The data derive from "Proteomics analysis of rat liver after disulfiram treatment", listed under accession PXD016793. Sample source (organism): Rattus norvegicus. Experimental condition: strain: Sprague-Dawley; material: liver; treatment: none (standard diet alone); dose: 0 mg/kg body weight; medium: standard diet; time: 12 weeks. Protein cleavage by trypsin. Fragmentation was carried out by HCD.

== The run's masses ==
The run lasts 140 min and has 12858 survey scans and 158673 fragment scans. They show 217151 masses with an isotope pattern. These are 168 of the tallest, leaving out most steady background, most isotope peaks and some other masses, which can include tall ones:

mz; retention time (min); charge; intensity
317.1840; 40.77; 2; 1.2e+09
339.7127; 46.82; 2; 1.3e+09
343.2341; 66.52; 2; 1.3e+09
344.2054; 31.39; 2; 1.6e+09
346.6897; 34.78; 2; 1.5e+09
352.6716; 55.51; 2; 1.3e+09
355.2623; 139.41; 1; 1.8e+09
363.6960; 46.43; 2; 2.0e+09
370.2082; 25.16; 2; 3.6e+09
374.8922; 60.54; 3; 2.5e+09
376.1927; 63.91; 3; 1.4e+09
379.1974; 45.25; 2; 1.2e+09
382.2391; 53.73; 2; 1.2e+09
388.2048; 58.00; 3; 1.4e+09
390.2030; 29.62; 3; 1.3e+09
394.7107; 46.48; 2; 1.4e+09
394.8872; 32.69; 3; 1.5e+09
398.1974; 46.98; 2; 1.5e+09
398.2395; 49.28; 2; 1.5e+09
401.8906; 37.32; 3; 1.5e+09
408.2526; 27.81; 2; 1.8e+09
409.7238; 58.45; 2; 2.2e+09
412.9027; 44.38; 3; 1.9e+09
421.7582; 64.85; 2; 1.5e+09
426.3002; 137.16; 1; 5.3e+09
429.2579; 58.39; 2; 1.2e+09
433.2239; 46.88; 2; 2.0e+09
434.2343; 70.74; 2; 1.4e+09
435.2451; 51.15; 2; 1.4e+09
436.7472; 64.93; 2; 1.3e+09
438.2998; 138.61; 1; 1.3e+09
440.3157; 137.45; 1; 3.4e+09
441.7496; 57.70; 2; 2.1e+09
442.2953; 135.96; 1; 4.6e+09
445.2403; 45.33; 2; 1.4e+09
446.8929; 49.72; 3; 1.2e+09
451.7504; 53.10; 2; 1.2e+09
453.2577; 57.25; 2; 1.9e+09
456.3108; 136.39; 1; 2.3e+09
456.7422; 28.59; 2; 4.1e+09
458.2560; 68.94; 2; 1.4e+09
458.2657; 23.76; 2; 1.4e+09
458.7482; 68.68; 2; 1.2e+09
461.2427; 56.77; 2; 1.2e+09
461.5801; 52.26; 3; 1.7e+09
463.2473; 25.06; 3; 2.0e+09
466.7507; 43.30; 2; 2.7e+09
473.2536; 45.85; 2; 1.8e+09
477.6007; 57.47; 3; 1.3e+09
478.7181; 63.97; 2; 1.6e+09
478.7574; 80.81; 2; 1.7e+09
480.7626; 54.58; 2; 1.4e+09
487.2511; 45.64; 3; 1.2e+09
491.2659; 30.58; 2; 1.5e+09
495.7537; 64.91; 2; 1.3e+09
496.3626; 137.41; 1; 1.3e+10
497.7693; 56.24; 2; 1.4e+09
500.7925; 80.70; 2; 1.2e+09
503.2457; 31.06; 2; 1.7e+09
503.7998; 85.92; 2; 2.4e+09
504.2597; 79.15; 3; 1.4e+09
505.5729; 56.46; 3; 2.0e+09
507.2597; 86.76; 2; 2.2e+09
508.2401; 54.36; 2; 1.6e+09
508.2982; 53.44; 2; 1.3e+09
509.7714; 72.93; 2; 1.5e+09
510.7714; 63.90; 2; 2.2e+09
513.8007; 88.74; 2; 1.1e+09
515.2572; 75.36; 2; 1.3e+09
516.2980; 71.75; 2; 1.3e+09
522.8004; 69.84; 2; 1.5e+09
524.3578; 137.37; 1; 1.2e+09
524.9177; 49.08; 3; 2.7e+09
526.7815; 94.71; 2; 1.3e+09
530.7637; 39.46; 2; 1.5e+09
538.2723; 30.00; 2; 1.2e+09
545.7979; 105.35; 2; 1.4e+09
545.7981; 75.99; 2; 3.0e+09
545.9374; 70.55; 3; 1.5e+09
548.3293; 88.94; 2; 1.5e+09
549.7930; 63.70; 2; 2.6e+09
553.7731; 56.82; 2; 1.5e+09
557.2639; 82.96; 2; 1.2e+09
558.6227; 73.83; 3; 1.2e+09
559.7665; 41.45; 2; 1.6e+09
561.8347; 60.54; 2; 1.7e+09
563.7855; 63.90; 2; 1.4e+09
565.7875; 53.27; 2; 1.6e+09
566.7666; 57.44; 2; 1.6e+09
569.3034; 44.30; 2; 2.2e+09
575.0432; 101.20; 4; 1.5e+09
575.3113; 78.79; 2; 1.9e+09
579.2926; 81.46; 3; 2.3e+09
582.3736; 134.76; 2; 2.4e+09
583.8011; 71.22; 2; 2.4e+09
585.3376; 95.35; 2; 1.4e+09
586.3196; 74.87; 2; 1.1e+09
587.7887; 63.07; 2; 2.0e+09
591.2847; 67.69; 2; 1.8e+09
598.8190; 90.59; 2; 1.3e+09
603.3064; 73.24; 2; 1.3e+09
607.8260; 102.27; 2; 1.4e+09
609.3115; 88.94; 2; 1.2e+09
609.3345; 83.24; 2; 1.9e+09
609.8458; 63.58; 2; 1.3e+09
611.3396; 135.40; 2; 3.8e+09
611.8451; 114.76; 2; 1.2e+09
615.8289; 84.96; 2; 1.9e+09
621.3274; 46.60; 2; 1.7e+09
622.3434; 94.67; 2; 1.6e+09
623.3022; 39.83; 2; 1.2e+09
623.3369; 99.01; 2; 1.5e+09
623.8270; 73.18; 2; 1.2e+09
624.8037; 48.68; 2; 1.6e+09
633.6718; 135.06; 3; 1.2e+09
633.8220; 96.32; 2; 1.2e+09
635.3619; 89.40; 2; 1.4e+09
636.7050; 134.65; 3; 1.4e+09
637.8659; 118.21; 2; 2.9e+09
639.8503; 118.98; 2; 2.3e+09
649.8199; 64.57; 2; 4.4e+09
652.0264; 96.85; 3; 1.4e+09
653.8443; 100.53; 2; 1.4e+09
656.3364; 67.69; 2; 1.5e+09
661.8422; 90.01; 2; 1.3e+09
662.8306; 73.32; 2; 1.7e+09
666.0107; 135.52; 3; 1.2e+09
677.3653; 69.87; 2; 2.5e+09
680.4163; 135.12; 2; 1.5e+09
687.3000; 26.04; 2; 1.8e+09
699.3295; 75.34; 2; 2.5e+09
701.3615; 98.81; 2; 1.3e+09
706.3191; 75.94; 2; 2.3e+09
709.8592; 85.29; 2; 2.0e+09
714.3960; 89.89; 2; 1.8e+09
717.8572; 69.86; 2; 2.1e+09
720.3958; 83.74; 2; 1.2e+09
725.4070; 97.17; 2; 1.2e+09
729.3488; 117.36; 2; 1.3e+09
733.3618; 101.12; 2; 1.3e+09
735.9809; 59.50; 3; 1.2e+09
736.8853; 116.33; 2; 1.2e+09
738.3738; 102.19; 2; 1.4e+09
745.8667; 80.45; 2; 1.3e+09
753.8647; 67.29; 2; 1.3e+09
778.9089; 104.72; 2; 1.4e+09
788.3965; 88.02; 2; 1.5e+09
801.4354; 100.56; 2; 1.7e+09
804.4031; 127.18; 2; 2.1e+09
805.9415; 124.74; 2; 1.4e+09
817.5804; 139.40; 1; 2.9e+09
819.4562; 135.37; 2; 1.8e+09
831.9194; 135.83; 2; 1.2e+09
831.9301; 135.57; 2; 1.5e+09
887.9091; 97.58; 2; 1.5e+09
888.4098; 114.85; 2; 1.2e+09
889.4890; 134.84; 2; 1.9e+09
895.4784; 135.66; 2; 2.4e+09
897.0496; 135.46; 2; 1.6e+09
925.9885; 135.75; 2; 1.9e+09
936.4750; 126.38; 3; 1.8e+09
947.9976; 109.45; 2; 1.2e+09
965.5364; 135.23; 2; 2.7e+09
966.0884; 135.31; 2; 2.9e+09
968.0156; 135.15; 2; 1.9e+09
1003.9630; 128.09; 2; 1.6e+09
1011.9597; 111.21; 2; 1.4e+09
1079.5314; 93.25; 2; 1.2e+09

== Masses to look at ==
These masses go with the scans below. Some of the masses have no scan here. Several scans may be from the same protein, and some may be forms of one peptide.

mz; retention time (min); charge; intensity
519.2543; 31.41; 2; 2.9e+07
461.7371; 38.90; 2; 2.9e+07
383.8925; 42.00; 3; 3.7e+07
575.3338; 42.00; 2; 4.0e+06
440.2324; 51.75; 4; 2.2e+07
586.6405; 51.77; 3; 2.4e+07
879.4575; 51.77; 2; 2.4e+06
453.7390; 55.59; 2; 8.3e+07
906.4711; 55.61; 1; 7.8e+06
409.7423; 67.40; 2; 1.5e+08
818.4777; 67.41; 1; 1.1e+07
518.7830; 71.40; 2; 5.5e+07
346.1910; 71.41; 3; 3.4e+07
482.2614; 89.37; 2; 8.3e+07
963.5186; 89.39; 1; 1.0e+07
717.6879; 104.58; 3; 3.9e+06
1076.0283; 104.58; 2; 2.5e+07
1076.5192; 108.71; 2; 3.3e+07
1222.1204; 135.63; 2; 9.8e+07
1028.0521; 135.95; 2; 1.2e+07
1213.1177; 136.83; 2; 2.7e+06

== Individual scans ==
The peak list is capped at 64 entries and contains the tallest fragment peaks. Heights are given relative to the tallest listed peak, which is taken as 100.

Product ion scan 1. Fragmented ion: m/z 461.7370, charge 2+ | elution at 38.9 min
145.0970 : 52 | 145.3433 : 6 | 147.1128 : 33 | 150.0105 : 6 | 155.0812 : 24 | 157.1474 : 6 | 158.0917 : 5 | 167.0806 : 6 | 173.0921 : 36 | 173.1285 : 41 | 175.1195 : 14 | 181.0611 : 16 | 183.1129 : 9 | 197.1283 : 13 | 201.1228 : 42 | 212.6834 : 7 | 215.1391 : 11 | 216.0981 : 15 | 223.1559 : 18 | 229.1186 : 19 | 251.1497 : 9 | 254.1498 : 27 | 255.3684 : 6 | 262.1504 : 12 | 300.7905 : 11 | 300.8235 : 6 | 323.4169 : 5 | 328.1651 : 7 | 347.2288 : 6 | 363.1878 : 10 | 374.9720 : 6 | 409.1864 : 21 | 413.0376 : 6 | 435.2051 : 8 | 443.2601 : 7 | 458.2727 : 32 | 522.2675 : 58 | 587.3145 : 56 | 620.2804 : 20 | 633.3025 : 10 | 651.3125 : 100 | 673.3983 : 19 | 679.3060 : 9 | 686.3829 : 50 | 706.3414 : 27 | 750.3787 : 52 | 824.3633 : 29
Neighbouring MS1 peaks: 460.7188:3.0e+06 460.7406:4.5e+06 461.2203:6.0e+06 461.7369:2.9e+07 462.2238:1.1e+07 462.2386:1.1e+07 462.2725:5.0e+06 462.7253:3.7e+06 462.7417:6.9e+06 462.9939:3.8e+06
Call: ATVEIM[+15.9949]SR
Confidence: 99%
Lower-ranked matches: nothing close
Ions assigned: 175.1195 (y1 +R), 262.1504 (y2 +S), 409.1864 (y3 +M[+15.9949]), 522.2675 (y4 +I), 651.3125 (y5 +E), 750.3787 (y6 +V), 173.0921 (b2 +AT), 158.0917 (y1-NH3), 458.2727 (y4-CH4SO), 587.3145 (y5-CH4SO), 633.3025 (y5-H2O), 686.3829 (y6-CH4SO), 155.0812 (b2-H2O), 254.1498 (b3-H2O), 145.0970 (a2), 173.1285 (internal-TV-CO), 183.1129 (internal-TV-H2O), 201.1228 (internal-TV), 229.1186 (internal-VE)

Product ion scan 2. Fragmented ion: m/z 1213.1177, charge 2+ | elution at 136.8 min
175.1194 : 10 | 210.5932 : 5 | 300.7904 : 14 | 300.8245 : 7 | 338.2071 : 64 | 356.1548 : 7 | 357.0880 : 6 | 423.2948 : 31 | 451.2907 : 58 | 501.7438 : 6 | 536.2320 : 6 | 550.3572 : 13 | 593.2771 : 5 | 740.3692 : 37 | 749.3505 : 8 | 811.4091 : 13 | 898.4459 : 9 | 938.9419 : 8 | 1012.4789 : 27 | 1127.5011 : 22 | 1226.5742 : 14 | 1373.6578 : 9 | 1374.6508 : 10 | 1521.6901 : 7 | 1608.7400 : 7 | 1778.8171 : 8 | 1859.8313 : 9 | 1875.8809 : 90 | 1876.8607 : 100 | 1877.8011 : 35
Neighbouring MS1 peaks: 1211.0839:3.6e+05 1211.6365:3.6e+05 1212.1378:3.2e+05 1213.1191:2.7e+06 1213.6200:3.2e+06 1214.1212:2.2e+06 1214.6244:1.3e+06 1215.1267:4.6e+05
Call: [-18.0106]-EILLVPGNSFFVDNSAPSSFFR
Confidence: 75%
Lower-ranked matches: nothing close
Ions assigned: 175.1194 (y1 +R), 740.3692 (y6), 811.4091 (y7 +A), 898.4459 (y8 +S), 1012.4789 (y9 +N), 1127.5011 (y10 +D), 1226.5742 (y11 +V), 1373.6578 (y12 +F), 1778.8171 (y16), 1875.8809 (y17 +P), 338.2071 (b3 +[-18.0106]-EIL), 451.2907 (b4 +L), 550.3572 (b5 +V), 423.2948 (a4), 356.1548 (internal-PGNS), 1374.6508 (y12 M+1)

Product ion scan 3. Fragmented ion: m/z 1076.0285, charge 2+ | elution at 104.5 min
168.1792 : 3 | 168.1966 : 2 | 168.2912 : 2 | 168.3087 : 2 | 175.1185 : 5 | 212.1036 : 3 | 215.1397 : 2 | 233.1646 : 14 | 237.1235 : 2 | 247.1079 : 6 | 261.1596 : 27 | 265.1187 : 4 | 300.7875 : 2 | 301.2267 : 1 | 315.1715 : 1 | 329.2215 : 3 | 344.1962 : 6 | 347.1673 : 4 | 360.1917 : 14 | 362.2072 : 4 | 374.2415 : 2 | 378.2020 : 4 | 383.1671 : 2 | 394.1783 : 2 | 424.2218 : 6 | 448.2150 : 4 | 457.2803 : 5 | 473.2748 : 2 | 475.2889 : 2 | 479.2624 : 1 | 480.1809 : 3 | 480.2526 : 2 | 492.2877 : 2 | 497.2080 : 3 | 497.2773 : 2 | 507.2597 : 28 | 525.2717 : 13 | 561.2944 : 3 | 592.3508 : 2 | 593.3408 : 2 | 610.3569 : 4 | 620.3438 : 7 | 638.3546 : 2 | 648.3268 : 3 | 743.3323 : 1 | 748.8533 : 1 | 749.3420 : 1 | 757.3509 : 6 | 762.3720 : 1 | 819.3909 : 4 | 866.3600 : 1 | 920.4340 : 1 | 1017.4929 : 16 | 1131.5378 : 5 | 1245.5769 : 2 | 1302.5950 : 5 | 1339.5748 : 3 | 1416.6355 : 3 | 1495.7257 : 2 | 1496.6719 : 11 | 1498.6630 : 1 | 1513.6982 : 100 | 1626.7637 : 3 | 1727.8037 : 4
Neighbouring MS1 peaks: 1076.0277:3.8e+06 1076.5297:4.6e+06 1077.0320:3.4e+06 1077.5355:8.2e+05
Call: FLYTIPNGNNPTGNSLTGDR
Confidence: 99%
Lower-ranked matches: nothing close
Ions assigned: 175.1185 (y1 +R), 347.1673 (y3 +GD), 448.2150 (y4 +T), 561.2944 (y5 +L), 648.3268 (y6 +S), 762.3720 (y7 +N), 819.3909 (y8 +G), 920.4340 (y9 +T), 1017.4929 (y10 +P), 1131.5378 (y11 +N), 1245.5769 (y12 +N), 1302.5950 (y13 +G), 1416.6355 (y14 +N), 1513.6982 (y15 +P), 757.3509 (y15++), 1626.7637 (y16 +I), 1727.8037 (y17 +T), 261.1596 (b2 +FL), 424.2218 (b3 +Y), 525.2717 (b4 +T), 638.3546 (b5 +I), 1496.6719 (y15-NH3), 507.2597 (b4-H2O), 620.3438 (b5-H2O), 233.1646 (a2), 497.2773 (a4), 610.3569 (a5), 212.1036 (internal-PN), 215.1397 (internal-TI), 237.1235 (internal-YT-CO), 247.1079 (internal-YT-H2O), 265.1187 (internal-YT), 360.1917 (internal-LYT-H2O), 378.2020 (internal-LYT), 383.1671 (internal-PNGN), 497.2080 (internal-PNGNN)

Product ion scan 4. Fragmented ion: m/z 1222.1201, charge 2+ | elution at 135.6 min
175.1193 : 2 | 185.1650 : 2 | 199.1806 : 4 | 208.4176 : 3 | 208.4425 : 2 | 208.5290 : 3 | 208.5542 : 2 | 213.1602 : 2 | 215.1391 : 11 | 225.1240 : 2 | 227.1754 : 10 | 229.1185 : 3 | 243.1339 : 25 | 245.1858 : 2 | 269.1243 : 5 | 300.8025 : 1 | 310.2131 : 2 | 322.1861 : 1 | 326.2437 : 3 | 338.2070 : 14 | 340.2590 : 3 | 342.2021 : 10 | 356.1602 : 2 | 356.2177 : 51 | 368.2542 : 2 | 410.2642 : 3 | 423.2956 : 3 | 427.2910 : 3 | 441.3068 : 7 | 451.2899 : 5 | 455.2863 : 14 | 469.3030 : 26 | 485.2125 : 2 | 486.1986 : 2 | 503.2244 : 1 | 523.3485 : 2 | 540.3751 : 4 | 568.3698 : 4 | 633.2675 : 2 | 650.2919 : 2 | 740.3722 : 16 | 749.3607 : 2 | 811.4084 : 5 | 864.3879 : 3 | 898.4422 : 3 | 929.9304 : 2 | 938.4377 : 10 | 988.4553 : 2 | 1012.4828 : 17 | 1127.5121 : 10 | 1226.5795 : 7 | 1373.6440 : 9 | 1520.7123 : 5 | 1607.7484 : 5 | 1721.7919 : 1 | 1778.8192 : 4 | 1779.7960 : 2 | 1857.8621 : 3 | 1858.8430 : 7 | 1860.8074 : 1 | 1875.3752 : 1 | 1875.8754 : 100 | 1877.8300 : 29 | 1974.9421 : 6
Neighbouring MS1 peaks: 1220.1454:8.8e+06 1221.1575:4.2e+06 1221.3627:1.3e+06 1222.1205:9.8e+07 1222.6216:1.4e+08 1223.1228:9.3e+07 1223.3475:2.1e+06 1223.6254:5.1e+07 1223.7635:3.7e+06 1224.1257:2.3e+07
Call: EILLVPGNSFFVDNSAPSSFFR
Confidence: 99%
Lower-ranked matches: nothing close
Ions assigned: 175.1193 (y1 +R), 322.1861 (y2 +F), 740.3722 (y6), 811.4084 (y7 +A), 898.4422 (y8 +S), 1012.4828 (y9 +N), 1127.5121 (y10 +D), 1226.5795 (y11 +V), 1373.6440 (y12 +F), 1520.7123 (y13 +F), 1607.7484 (y14 +S), 1721.7919 (y15 +N), 1778.8192 (y16 +G), 1875.8754 (y17 +P), 938.4377 (y17++), 243.1339 (b2 +EI), 356.2177 (b3 +L), 469.3030 (b4 +L), 568.3698 (b5 +V), 1857.8621 (y17-H2O), 1858.8430 (y17-NH3), 929.9304 (y17-NH3++), 225.1240 (b2-H2O), 338.2070 (b3-H2O), 451.2899 (b4-H2O), 215.1391 (a2), 441.3068 (a4), 540.3751 (a5), 185.1650 (internal-LV-CO), 199.1806 (internal-IL-CO), 213.1602 (internal-LV), 227.1754 (internal-IL), 269.1243 (internal-PGN), 310.2131 (internal-LVP), 326.2437 (internal-LLV), 340.2590 (internal-ILL), 423.2956 (internal-LLVP), 503.2244 (internal-PGNSF), 650.2919 (internal-PGNSFF)

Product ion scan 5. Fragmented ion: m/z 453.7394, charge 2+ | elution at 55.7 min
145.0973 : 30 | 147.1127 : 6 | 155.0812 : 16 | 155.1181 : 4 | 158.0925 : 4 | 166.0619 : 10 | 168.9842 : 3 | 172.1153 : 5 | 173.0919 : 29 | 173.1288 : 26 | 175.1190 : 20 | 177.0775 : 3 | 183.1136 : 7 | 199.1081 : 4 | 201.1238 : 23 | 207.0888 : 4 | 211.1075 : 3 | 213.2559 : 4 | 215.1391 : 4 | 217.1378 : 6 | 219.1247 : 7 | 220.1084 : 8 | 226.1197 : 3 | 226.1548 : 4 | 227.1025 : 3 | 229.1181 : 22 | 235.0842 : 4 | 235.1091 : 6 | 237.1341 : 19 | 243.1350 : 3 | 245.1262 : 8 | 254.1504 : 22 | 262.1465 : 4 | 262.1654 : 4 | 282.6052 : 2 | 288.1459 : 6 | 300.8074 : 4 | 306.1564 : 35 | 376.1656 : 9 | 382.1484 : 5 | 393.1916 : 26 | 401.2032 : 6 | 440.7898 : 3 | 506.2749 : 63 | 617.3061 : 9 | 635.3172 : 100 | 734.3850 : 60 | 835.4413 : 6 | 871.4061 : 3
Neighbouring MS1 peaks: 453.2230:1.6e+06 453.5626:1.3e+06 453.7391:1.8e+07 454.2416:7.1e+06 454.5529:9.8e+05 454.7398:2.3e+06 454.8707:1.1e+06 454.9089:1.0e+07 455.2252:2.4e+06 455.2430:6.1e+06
Against scan 1, the neutral mass is about 16.00 Da lighter. Shared peaks include scan 1's b2 and y1. Shifted by that mass: that scan's y3 to 393.1916, y4 to 506.2749, y5 to 635.3172, y6 to 734.3850.
Call: ATVEIMSR
Confidence: 99%
Lower-ranked matches: nothing close
Ions assigned: 175.1190 (y1 +R), 393.1916 (y3 +MS), 506.2749 (y4 +I), 635.3172 (y5 +E), 734.3850 (y6 +V), 835.4413 (y7 +T), 173.0919 (b2 +AT), 401.2032 (b4 +VE), 158.0925 (y1-NH3), 245.1262 (y2-NH3), 376.1656 (y3-NH3), 617.3061 (y5-H2O), 155.0812 (b2-H2O), 254.1504 (b3-H2O), 145.0973 (a2), 173.1288 (internal-TV-CO), 183.1136 (internal-TV-H2O), 201.1238 (internal-TV), 211.1075 (internal-VE-H2O), 215.1391 (internal-EI-CO), 229.1181 (internal-VE), 243.1350 (internal-EI)

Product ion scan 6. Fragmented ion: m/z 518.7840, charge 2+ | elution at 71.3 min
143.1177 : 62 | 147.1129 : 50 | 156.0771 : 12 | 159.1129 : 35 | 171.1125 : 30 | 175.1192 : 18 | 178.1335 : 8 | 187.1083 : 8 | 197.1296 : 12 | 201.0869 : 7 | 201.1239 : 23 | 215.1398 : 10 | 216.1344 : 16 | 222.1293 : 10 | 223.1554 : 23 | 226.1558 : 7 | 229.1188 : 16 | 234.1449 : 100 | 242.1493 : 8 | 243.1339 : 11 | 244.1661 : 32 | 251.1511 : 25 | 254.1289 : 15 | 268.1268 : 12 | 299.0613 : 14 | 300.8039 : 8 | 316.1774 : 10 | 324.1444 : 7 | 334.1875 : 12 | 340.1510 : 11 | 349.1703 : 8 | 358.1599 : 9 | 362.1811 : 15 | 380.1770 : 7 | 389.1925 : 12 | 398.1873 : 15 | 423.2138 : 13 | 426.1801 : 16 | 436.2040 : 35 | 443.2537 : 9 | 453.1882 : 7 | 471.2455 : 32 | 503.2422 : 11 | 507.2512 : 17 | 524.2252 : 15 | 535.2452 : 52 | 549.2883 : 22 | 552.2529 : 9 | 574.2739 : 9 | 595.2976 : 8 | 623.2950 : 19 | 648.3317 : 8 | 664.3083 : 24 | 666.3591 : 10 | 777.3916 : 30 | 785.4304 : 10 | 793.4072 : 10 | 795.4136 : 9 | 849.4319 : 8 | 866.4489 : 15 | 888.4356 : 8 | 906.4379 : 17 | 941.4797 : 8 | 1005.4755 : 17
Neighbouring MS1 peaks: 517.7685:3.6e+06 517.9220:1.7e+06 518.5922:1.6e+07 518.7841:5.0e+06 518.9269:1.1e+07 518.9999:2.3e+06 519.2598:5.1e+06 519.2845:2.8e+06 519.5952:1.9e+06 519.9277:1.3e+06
Call: GLAEWHVPK
Confidence: 98%
Lower-ranked matches: nothing close
Ions assigned: 147.1129 (y1 +K), 244.1661 (y2 +P), 795.4136 (y6), 866.4489 (y7 +A), 171.1125 (b2 +GL), 242.1493 (b3 +A), 793.4072 (b7), 226.1558 (y2-H2O), 849.4319 (y7-NH3), 143.1177 (a2), 334.1875 (internal-HVP), 423.2138 (internal-WHV), 453.1882 (internal-EWH), 524.2252 (internal-AEWH), 552.2529 (internal-EWHV)
Likely co-fragmented peptide: HLM[+15.9949]HLELDISDSK (3+, m/z 518.59): 234.1449 (y2), 251.1511 (b2), 349.1703 (y3), 398.1873 (b3), 436.2040 (y4), 535.2452 (b4), 549.2883 (y5), 648.3317 (b5), 906.4379 (y8), 1005.4755 (b8)

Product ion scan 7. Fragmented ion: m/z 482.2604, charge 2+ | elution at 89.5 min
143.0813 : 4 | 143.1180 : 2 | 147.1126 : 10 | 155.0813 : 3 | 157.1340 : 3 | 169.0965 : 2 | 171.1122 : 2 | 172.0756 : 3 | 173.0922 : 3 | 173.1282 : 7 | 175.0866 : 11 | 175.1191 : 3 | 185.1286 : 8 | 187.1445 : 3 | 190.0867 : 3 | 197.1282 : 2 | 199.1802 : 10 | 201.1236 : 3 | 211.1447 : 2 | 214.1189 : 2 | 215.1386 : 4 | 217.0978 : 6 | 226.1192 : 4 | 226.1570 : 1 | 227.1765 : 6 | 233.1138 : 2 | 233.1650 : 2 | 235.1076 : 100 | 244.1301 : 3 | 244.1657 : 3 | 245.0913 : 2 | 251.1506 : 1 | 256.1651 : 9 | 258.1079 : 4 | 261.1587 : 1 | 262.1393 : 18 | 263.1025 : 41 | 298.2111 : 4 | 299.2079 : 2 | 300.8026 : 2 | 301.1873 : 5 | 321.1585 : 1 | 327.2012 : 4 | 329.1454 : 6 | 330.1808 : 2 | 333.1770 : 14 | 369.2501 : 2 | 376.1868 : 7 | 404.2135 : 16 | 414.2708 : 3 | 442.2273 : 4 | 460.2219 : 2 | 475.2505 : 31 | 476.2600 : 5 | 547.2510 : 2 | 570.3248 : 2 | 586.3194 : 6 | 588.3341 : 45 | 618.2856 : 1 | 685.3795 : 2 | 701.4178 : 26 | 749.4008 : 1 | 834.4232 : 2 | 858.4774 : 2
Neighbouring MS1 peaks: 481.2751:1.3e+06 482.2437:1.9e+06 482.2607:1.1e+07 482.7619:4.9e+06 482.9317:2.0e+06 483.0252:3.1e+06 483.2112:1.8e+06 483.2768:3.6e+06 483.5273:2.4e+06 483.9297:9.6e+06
Call: DFILAAADK
Confidence: 99%
Lower-ranked matches: nothing close
Ions assigned: 147.1126 (y1 +K), 262.1393 (y2 +D), 333.1770 (y3 +A), 404.2135 (y4 +A), 475.2505 (y5 +A), 588.3341 (y6 +L), 701.4178 (y7 +I), 263.1025 (b2 +DF), 376.1868 (b3 +I), 244.1301 (y2-H2O), 570.3248 (y6-H2O), 245.0913 (b2-H2O), 235.1076 (a2), 143.0813 (internal-AA), 157.1340 (internal-LA-CO), 185.1286 (internal-LA), 199.1802 (internal-IL-CO), 214.1189 (internal-AAA), 227.1765 (internal-IL), 233.1650 (internal-FI-CO), 256.1651 (internal-LAA), 258.1079 (internal-AAD), 261.1587 (internal-FI), 298.2111 (internal-ILA), 327.2012 (internal-LAAA), 329.1454 (internal-AAAD), 369.2501 (internal-ILAA)

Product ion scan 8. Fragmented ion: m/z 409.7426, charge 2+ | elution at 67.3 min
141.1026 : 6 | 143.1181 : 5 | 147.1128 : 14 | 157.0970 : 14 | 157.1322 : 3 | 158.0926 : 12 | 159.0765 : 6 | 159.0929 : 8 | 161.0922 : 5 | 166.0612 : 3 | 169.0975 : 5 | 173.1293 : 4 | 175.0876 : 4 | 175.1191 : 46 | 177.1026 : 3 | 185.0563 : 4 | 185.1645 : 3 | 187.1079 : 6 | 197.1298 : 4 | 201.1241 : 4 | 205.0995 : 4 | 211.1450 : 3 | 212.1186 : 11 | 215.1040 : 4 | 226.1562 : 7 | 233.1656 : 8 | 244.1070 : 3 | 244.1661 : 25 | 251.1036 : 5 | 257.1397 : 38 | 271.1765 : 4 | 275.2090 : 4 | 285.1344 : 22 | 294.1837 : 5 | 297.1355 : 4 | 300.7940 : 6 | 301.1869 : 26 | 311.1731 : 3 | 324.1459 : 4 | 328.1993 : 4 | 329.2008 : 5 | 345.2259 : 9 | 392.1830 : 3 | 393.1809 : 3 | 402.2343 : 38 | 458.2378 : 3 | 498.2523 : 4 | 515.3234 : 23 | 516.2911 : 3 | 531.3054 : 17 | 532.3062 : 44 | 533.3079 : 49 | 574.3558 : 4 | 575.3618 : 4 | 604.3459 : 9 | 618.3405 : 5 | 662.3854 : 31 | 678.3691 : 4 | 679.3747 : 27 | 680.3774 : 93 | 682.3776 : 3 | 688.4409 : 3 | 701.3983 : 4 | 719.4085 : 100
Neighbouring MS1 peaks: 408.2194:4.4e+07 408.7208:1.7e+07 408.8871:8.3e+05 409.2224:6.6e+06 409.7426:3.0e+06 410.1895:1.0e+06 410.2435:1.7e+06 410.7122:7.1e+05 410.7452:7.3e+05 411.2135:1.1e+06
Call: VGFITGPK
Confidence: 99%
Lower-ranked matches: nothing close
Ions assigned: 147.1128 (y1 +K), 244.1661 (y2 +P), 301.1869 (y3 +G), 402.2343 (y4 +T), 515.3234 (y5 +I), 662.3854 (y6 +F), 719.4085 (y7 +G), 157.0970 (b2 +VG), 226.1562 (y2-H2O), 701.3983 (y7-H2O)

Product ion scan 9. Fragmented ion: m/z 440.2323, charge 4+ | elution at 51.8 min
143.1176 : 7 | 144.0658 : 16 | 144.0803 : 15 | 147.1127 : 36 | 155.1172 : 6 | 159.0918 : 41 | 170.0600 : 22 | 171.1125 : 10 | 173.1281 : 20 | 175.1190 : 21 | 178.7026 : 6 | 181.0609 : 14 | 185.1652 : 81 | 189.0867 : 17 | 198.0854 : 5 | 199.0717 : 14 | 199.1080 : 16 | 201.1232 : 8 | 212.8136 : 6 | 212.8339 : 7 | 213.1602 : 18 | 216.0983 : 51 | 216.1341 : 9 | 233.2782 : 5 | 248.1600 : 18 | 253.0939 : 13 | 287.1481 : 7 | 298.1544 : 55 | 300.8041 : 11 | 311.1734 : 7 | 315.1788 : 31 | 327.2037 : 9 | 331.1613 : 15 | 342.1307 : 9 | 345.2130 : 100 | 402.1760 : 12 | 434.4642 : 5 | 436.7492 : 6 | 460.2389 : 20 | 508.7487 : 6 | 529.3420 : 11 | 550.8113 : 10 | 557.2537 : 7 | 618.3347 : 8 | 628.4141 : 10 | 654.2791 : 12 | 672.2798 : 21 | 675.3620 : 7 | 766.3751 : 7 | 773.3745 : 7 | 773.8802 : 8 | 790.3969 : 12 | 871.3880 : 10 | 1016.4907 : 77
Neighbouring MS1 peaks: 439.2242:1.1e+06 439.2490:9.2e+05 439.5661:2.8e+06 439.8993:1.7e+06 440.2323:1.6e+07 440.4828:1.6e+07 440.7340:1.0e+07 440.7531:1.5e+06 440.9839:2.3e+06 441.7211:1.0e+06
Call: VLSQWKPEDSKDPTK
Confidence: 99%
Lower-ranked matches: nothing close
Ions assigned: 147.1127 (y1 +K), 248.1600 (y2 +T), 345.2130 (y3 +P), 460.2389 (y4 +D), 675.3620 (y6 +SK), 790.3969 (y7 +D), 1016.4907 (y9 +PE), 508.7487 (y9++), 773.3745 (y13++), 213.1602 (b2 +VL), 327.2037 (y3-H2O), 185.1652 (a2), 171.1125 (internal-PT-CO), 173.1281 (internal-LS-CO), 198.0854 (internal-SQ-H2O), 199.1080 (internal-PT), 201.1232 (internal-LS), 216.0983 (internal-SQ), 216.1341 (internal-SK), 315.1788 (internal-WK), 331.1613 (internal-DSK), 342.1307 (internal-PED), 402.1760 (internal-SQW), 557.2537 (internal-PEDSK), 672.2798 (internal-PEDSKD), 159.0918 (immonium W), 773.8802 (y13++ M+1)

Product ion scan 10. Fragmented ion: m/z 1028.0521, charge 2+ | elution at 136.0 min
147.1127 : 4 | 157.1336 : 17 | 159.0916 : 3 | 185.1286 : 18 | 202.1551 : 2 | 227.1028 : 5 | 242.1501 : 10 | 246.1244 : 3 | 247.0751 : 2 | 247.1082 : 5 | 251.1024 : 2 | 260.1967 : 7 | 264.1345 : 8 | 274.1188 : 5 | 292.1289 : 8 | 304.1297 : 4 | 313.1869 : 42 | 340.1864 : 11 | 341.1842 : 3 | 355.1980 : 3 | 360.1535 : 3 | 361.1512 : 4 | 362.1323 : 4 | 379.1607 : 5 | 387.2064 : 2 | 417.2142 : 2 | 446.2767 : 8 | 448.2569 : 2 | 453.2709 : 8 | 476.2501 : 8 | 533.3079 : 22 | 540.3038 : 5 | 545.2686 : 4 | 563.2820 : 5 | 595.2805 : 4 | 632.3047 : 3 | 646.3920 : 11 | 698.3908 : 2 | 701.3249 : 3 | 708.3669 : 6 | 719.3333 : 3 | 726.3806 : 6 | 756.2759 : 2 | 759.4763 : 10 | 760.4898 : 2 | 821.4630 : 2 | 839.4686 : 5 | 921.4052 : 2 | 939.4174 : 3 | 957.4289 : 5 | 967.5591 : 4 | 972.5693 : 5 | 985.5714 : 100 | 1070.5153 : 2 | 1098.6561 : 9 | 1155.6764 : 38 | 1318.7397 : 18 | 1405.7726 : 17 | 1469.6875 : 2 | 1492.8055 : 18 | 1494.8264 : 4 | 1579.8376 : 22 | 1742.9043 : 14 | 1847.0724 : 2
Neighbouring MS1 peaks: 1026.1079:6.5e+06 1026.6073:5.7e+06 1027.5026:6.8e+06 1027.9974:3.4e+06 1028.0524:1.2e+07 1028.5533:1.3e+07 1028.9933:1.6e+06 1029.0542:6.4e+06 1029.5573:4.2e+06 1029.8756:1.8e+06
Call: ALQYSSSYGIPELLSWLK
Confidence: 90%
Lower-ranked matches: nothing close
Ions assigned: 147.1127 (y1 +K), 260.1967 (y2 +L), 446.2767 (y3 +W), 533.3079 (y4 +S), 646.3920 (y5 +L), 759.4763 (y6 +L), 985.5714 (y8 +PE), 1098.6561 (y9 +I), 1155.6764 (y10 +G), 1318.7397 (y11 +Y), 1405.7726 (y12 +S), 1492.8055 (y13 +S), 1579.8376 (y14 +S), 1742.9043 (y15 +Y), 185.1286 (b2 +AL), 313.1869 (b3 +Q), 476.2501 (b4 +Y), 563.2820 (b5 +S), 957.4289 (b9), 1070.5153 (b10 +I), 967.5591 (y8-H2O), 545.2686 (b5-H2O), 632.3047 (b6-H2O), 719.3333 (b7-H2O), 939.4174 (b9-H2O), 157.1336 (a2), 448.2569 (a4), 227.1028 (internal-PE), 242.1501 (internal-LQ), 246.1244 (internal-SW-CO), 251.1024 (internal-YS), 264.1345 (internal-QY-CO), 274.1188 (internal-SW), 292.1289 (internal-QY), 340.1864 (internal-IPE), 361.1512 (internal-QYS-H2O), 379.1607 (internal-QYS), 453.2709 (internal-IPEL), 540.3038 (internal-PELLS), 726.3806 (internal-PELLSW), 159.0916 (immonium W)

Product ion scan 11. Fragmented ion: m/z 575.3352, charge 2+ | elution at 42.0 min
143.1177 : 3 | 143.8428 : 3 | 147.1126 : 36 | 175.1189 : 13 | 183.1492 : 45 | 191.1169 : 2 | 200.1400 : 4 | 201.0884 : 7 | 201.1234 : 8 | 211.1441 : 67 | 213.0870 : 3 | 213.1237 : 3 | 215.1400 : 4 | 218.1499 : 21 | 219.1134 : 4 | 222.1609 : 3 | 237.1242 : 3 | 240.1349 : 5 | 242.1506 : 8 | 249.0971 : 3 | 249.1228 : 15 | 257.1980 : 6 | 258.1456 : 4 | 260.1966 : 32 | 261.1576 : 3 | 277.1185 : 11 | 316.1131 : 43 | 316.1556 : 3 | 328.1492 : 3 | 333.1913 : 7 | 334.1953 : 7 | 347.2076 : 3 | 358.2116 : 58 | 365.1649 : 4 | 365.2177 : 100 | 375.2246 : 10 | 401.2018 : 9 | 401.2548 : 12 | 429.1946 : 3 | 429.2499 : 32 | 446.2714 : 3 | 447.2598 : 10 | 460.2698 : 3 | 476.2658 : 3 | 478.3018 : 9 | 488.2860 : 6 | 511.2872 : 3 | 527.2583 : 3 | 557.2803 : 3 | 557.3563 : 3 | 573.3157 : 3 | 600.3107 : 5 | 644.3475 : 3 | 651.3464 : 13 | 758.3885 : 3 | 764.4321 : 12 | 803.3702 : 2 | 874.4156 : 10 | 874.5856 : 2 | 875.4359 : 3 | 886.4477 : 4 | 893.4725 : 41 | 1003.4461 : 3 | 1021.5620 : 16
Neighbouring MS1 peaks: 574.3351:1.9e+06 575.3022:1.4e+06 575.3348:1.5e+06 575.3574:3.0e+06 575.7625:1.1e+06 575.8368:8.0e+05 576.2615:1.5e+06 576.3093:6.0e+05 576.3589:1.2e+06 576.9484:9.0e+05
Call: KKEIYELAR
Confidence: 90%
Lower-ranked matches: nothing close
Ions assigned: 175.1189 (y1 +R), 488.2860 (y4 +ELA), 651.3464 (y5 +Y), 764.4321 (y6 +I), 893.4725 (y7 +E), 1021.5620 (y8 +K), 511.2872 (y8++), 257.1980 (b2 +KK)

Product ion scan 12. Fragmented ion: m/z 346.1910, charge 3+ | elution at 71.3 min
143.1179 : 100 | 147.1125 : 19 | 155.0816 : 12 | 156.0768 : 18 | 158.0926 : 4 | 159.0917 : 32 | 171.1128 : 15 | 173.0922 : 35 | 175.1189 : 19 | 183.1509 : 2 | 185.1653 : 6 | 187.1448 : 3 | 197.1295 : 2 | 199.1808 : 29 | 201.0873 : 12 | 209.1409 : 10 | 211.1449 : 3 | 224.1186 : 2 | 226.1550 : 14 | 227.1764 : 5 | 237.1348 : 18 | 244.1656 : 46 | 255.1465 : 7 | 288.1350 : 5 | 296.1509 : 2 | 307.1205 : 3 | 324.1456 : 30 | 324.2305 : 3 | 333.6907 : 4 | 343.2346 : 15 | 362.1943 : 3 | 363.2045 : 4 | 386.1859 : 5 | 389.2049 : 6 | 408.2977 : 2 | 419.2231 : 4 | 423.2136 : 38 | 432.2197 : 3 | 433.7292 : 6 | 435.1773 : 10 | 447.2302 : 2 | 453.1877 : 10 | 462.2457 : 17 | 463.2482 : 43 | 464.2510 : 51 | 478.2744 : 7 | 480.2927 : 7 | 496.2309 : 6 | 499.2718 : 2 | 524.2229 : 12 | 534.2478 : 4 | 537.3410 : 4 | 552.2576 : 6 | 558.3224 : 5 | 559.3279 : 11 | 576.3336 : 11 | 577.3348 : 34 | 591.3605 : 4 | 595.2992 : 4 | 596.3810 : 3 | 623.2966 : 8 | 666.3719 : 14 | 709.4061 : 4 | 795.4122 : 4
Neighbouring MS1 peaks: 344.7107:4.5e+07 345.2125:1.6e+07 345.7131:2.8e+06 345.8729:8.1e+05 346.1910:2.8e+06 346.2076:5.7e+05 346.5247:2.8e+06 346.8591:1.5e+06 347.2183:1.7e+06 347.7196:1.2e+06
Same neutral mass as scan 6, in a different charge state and at about the same time. The peaks in common include scan 6's b2, y1, y2 and y6.
Call: GLAEWHVPK
Confidence: 99%
Lower-ranked matches: nothing close
Ions assigned: 147.1125 (y1 +K), 244.1656 (y2 +P), 343.2346 (y3 +V), 480.2927 (y4 +H), 666.3719 (y5 +W), 333.6907 (y5++), 795.4122 (y6 +E), 433.7292 (y7++ +A), 171.1128 (b2 +GL), 226.1550 (y2-H2O), 389.2049 (y6-H2O++), 143.1179 (a2), 423.2136 (internal-WHV), 435.1773 (internal-EWH-H2O), 453.1877 (internal-EWH), 524.2229 (internal-AEWH), 552.2576 (internal-EWHV), 159.0917 (immonium W)

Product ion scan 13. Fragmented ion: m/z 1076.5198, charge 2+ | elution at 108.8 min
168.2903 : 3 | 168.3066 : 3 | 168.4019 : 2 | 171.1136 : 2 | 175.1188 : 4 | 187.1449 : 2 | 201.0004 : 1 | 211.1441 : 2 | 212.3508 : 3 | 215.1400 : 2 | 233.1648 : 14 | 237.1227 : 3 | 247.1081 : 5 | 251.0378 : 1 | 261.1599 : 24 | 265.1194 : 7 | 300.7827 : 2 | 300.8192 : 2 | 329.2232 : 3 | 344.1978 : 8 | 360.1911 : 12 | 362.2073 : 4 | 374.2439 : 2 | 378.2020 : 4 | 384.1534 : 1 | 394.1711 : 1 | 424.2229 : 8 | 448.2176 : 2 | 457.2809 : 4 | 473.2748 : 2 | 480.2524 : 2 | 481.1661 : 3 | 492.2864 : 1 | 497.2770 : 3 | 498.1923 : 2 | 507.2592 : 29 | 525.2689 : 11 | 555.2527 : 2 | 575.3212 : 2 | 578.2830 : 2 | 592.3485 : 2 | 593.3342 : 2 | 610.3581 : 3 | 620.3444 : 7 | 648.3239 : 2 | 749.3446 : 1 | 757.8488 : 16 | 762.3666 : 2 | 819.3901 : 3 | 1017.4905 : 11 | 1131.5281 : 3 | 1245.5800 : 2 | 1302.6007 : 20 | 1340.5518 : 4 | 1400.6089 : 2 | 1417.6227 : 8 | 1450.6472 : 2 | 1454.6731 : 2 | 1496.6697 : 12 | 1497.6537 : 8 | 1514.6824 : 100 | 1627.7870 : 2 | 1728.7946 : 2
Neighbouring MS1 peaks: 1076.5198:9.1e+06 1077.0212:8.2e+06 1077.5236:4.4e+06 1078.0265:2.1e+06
Compared with scan 3, this peptide measures about 0.98 Da heavier. The peaks in common include that scan's y4, y6, y7, y8, y10, y11, y12 and y13. Shifted by that mass, divided by the ion's charge: scan 3's y14 to 1417.6227, y15 to 1514.6824, y15++ to 757.8488, y17 to 1728.7946.
Call: FLYTIPN[+0.9840]GNNPTGNSLTGDR
Confidence: 99%
Lower-ranked matches: nothing close
Ions assigned: 175.1188 (y1 +R), 448.2176 (y4 +TGD), 648.3239 (y6 +SL), 762.3666 (y7 +N), 819.3901 (y8 +G), 1017.4905 (y10 +PT), 1131.5281 (y11 +N), 1245.5800 (y12 +N), 1302.6007 (y13 +G), 1417.6227 (y14 +N[+0.9840]), 1514.6824 (y15 +P), 757.8488 (y15++), 1627.7870 (y16 +I), 1728.7946 (y17 +T), 261.1599 (b2 +FL), 424.2229 (b3 +Y), 525.2689 (b4 +T), 1400.6089 (y14-NH3), 1496.6697 (y15-H2O), 1497.6537 (y15-NH3), 749.3446 (y15-NH3++), 507.2592 (b4-H2O), 620.3444 (b5-H2O), 233.1648 (a2), 497.2770 (a4), 187.1449 (internal-TI-CO), 211.1441 (internal-IP), 215.1400 (internal-TI), 237.1227 (internal-YT-CO), 247.1081 (internal-YT-H2O), 265.1194 (internal-YT), 360.1911 (internal-LYT-H2O), 378.2020 (internal-LYT), 384.1534 (internal-PN[+0.9840]GN), 498.1923 (internal-PN[+0.9840]GNN)

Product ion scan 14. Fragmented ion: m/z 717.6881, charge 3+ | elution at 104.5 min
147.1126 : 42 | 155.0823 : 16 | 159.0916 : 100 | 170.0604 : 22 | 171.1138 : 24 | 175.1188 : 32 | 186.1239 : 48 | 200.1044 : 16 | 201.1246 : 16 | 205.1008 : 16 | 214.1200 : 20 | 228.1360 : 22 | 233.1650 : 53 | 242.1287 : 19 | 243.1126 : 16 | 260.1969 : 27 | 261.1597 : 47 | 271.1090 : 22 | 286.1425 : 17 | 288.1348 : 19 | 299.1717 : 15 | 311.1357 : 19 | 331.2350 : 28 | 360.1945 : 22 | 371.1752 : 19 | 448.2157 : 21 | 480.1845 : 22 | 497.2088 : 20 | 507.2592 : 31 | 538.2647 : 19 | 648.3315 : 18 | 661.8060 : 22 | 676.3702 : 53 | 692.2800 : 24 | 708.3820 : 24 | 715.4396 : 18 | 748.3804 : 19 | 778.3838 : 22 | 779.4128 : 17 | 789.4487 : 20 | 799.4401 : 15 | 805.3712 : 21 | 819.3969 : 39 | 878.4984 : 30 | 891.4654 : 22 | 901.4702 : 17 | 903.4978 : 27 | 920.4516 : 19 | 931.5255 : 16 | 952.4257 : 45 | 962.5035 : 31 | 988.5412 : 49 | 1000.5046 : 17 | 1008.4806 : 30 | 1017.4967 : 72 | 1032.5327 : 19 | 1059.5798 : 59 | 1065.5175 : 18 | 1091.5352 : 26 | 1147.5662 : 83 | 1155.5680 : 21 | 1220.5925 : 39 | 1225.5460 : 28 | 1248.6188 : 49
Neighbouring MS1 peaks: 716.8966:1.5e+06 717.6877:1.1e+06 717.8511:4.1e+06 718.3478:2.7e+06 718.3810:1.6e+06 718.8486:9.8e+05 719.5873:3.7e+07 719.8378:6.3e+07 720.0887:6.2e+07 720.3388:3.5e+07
Same neutral mass as scan 3, at another charge and at about the same time. The peaks in common include scan 3's b2, y1, y4, y6, y8, y9 and y10.
Call: FLYTIPNGNNPTGNSLTGDR
Confidence: 90%
Lower-ranked matches: nothing close
Ions assigned: 175.1188 (y1 +R), 448.2157 (y4 +TGD), 648.3315 (y6 +SL), 819.3969 (y8 +GN), 920.4516 (y9 +T), 1017.4967 (y10 +P), 261.1597 (b2 +FL), 507.2592 (b4-H2O), 233.1650 (a2)
Likely co-fragmented peptide: LPC[+57.0215]IFIC[+57.0215]ENNR (2+, m/z 718.35): 371.1752 (b3), 692.2800 (y5), 952.4257 (y7), 1065.5175 (y8), 1225.5460 (y9)

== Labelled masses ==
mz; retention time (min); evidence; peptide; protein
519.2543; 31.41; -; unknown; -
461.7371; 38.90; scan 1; ATVEIM[+15.9949]SR; Aadat
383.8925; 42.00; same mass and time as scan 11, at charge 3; KKEIYELAR; Aadat
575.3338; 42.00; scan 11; KKEIYELAR; Aadat
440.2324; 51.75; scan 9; VLSQWKPEDSKDPTK; Aadat
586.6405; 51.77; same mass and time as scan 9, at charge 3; VLSQWKPEDSKDPTK; Aadat
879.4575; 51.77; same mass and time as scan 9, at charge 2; VLSQWKPEDSKDPTK; Aadat
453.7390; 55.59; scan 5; ATVEIMSR; Aadat
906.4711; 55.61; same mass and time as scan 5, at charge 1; ATVEIMSR; Aadat
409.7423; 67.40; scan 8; VGFITGPK; Aadat
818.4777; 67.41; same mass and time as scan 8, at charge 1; VGFITGPK; Aadat
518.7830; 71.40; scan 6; GLAEWHVPK; Aadat
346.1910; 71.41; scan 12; GLAEWHVPK; Aadat
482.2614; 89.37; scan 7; DFILAAADK; Aadat
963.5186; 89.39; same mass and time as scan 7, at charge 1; DFILAAADK; Aadat
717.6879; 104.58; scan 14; FLYTIPNGNNPTGNSLTGDR; Aadat
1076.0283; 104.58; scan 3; FLYTIPNGNNPTGNSLTGDR; Aadat
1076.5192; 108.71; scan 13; FLYTIPN[+0.9840]GNNPTGNSLTGDR; Aadat
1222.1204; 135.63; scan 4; EILLVPGNSFFVDNSAPSSFFR; Aadat
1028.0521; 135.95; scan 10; ALQYSSSYGIPELLSWLK; Aadat
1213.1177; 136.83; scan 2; [-18.0106]-EILLVPGNSFFVDNSAPSSFFR (uncertain); Aadat, if the peptide is right

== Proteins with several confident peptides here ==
- Scans 1, 3, 4, 5, 6, 7, 8, 9, 10, 11, 12, 13 and 14: 9 peptides of Kynurenine/alpha-aminoadipate aminotransferase, mitochondrial (Aadat, Q64602). These scans cover residues 21-28, 71-88, 174-188, 193-221, 271-278, 331-339, 343-351 and 378-399 of its 425 residues. Scan 2 may belong here too.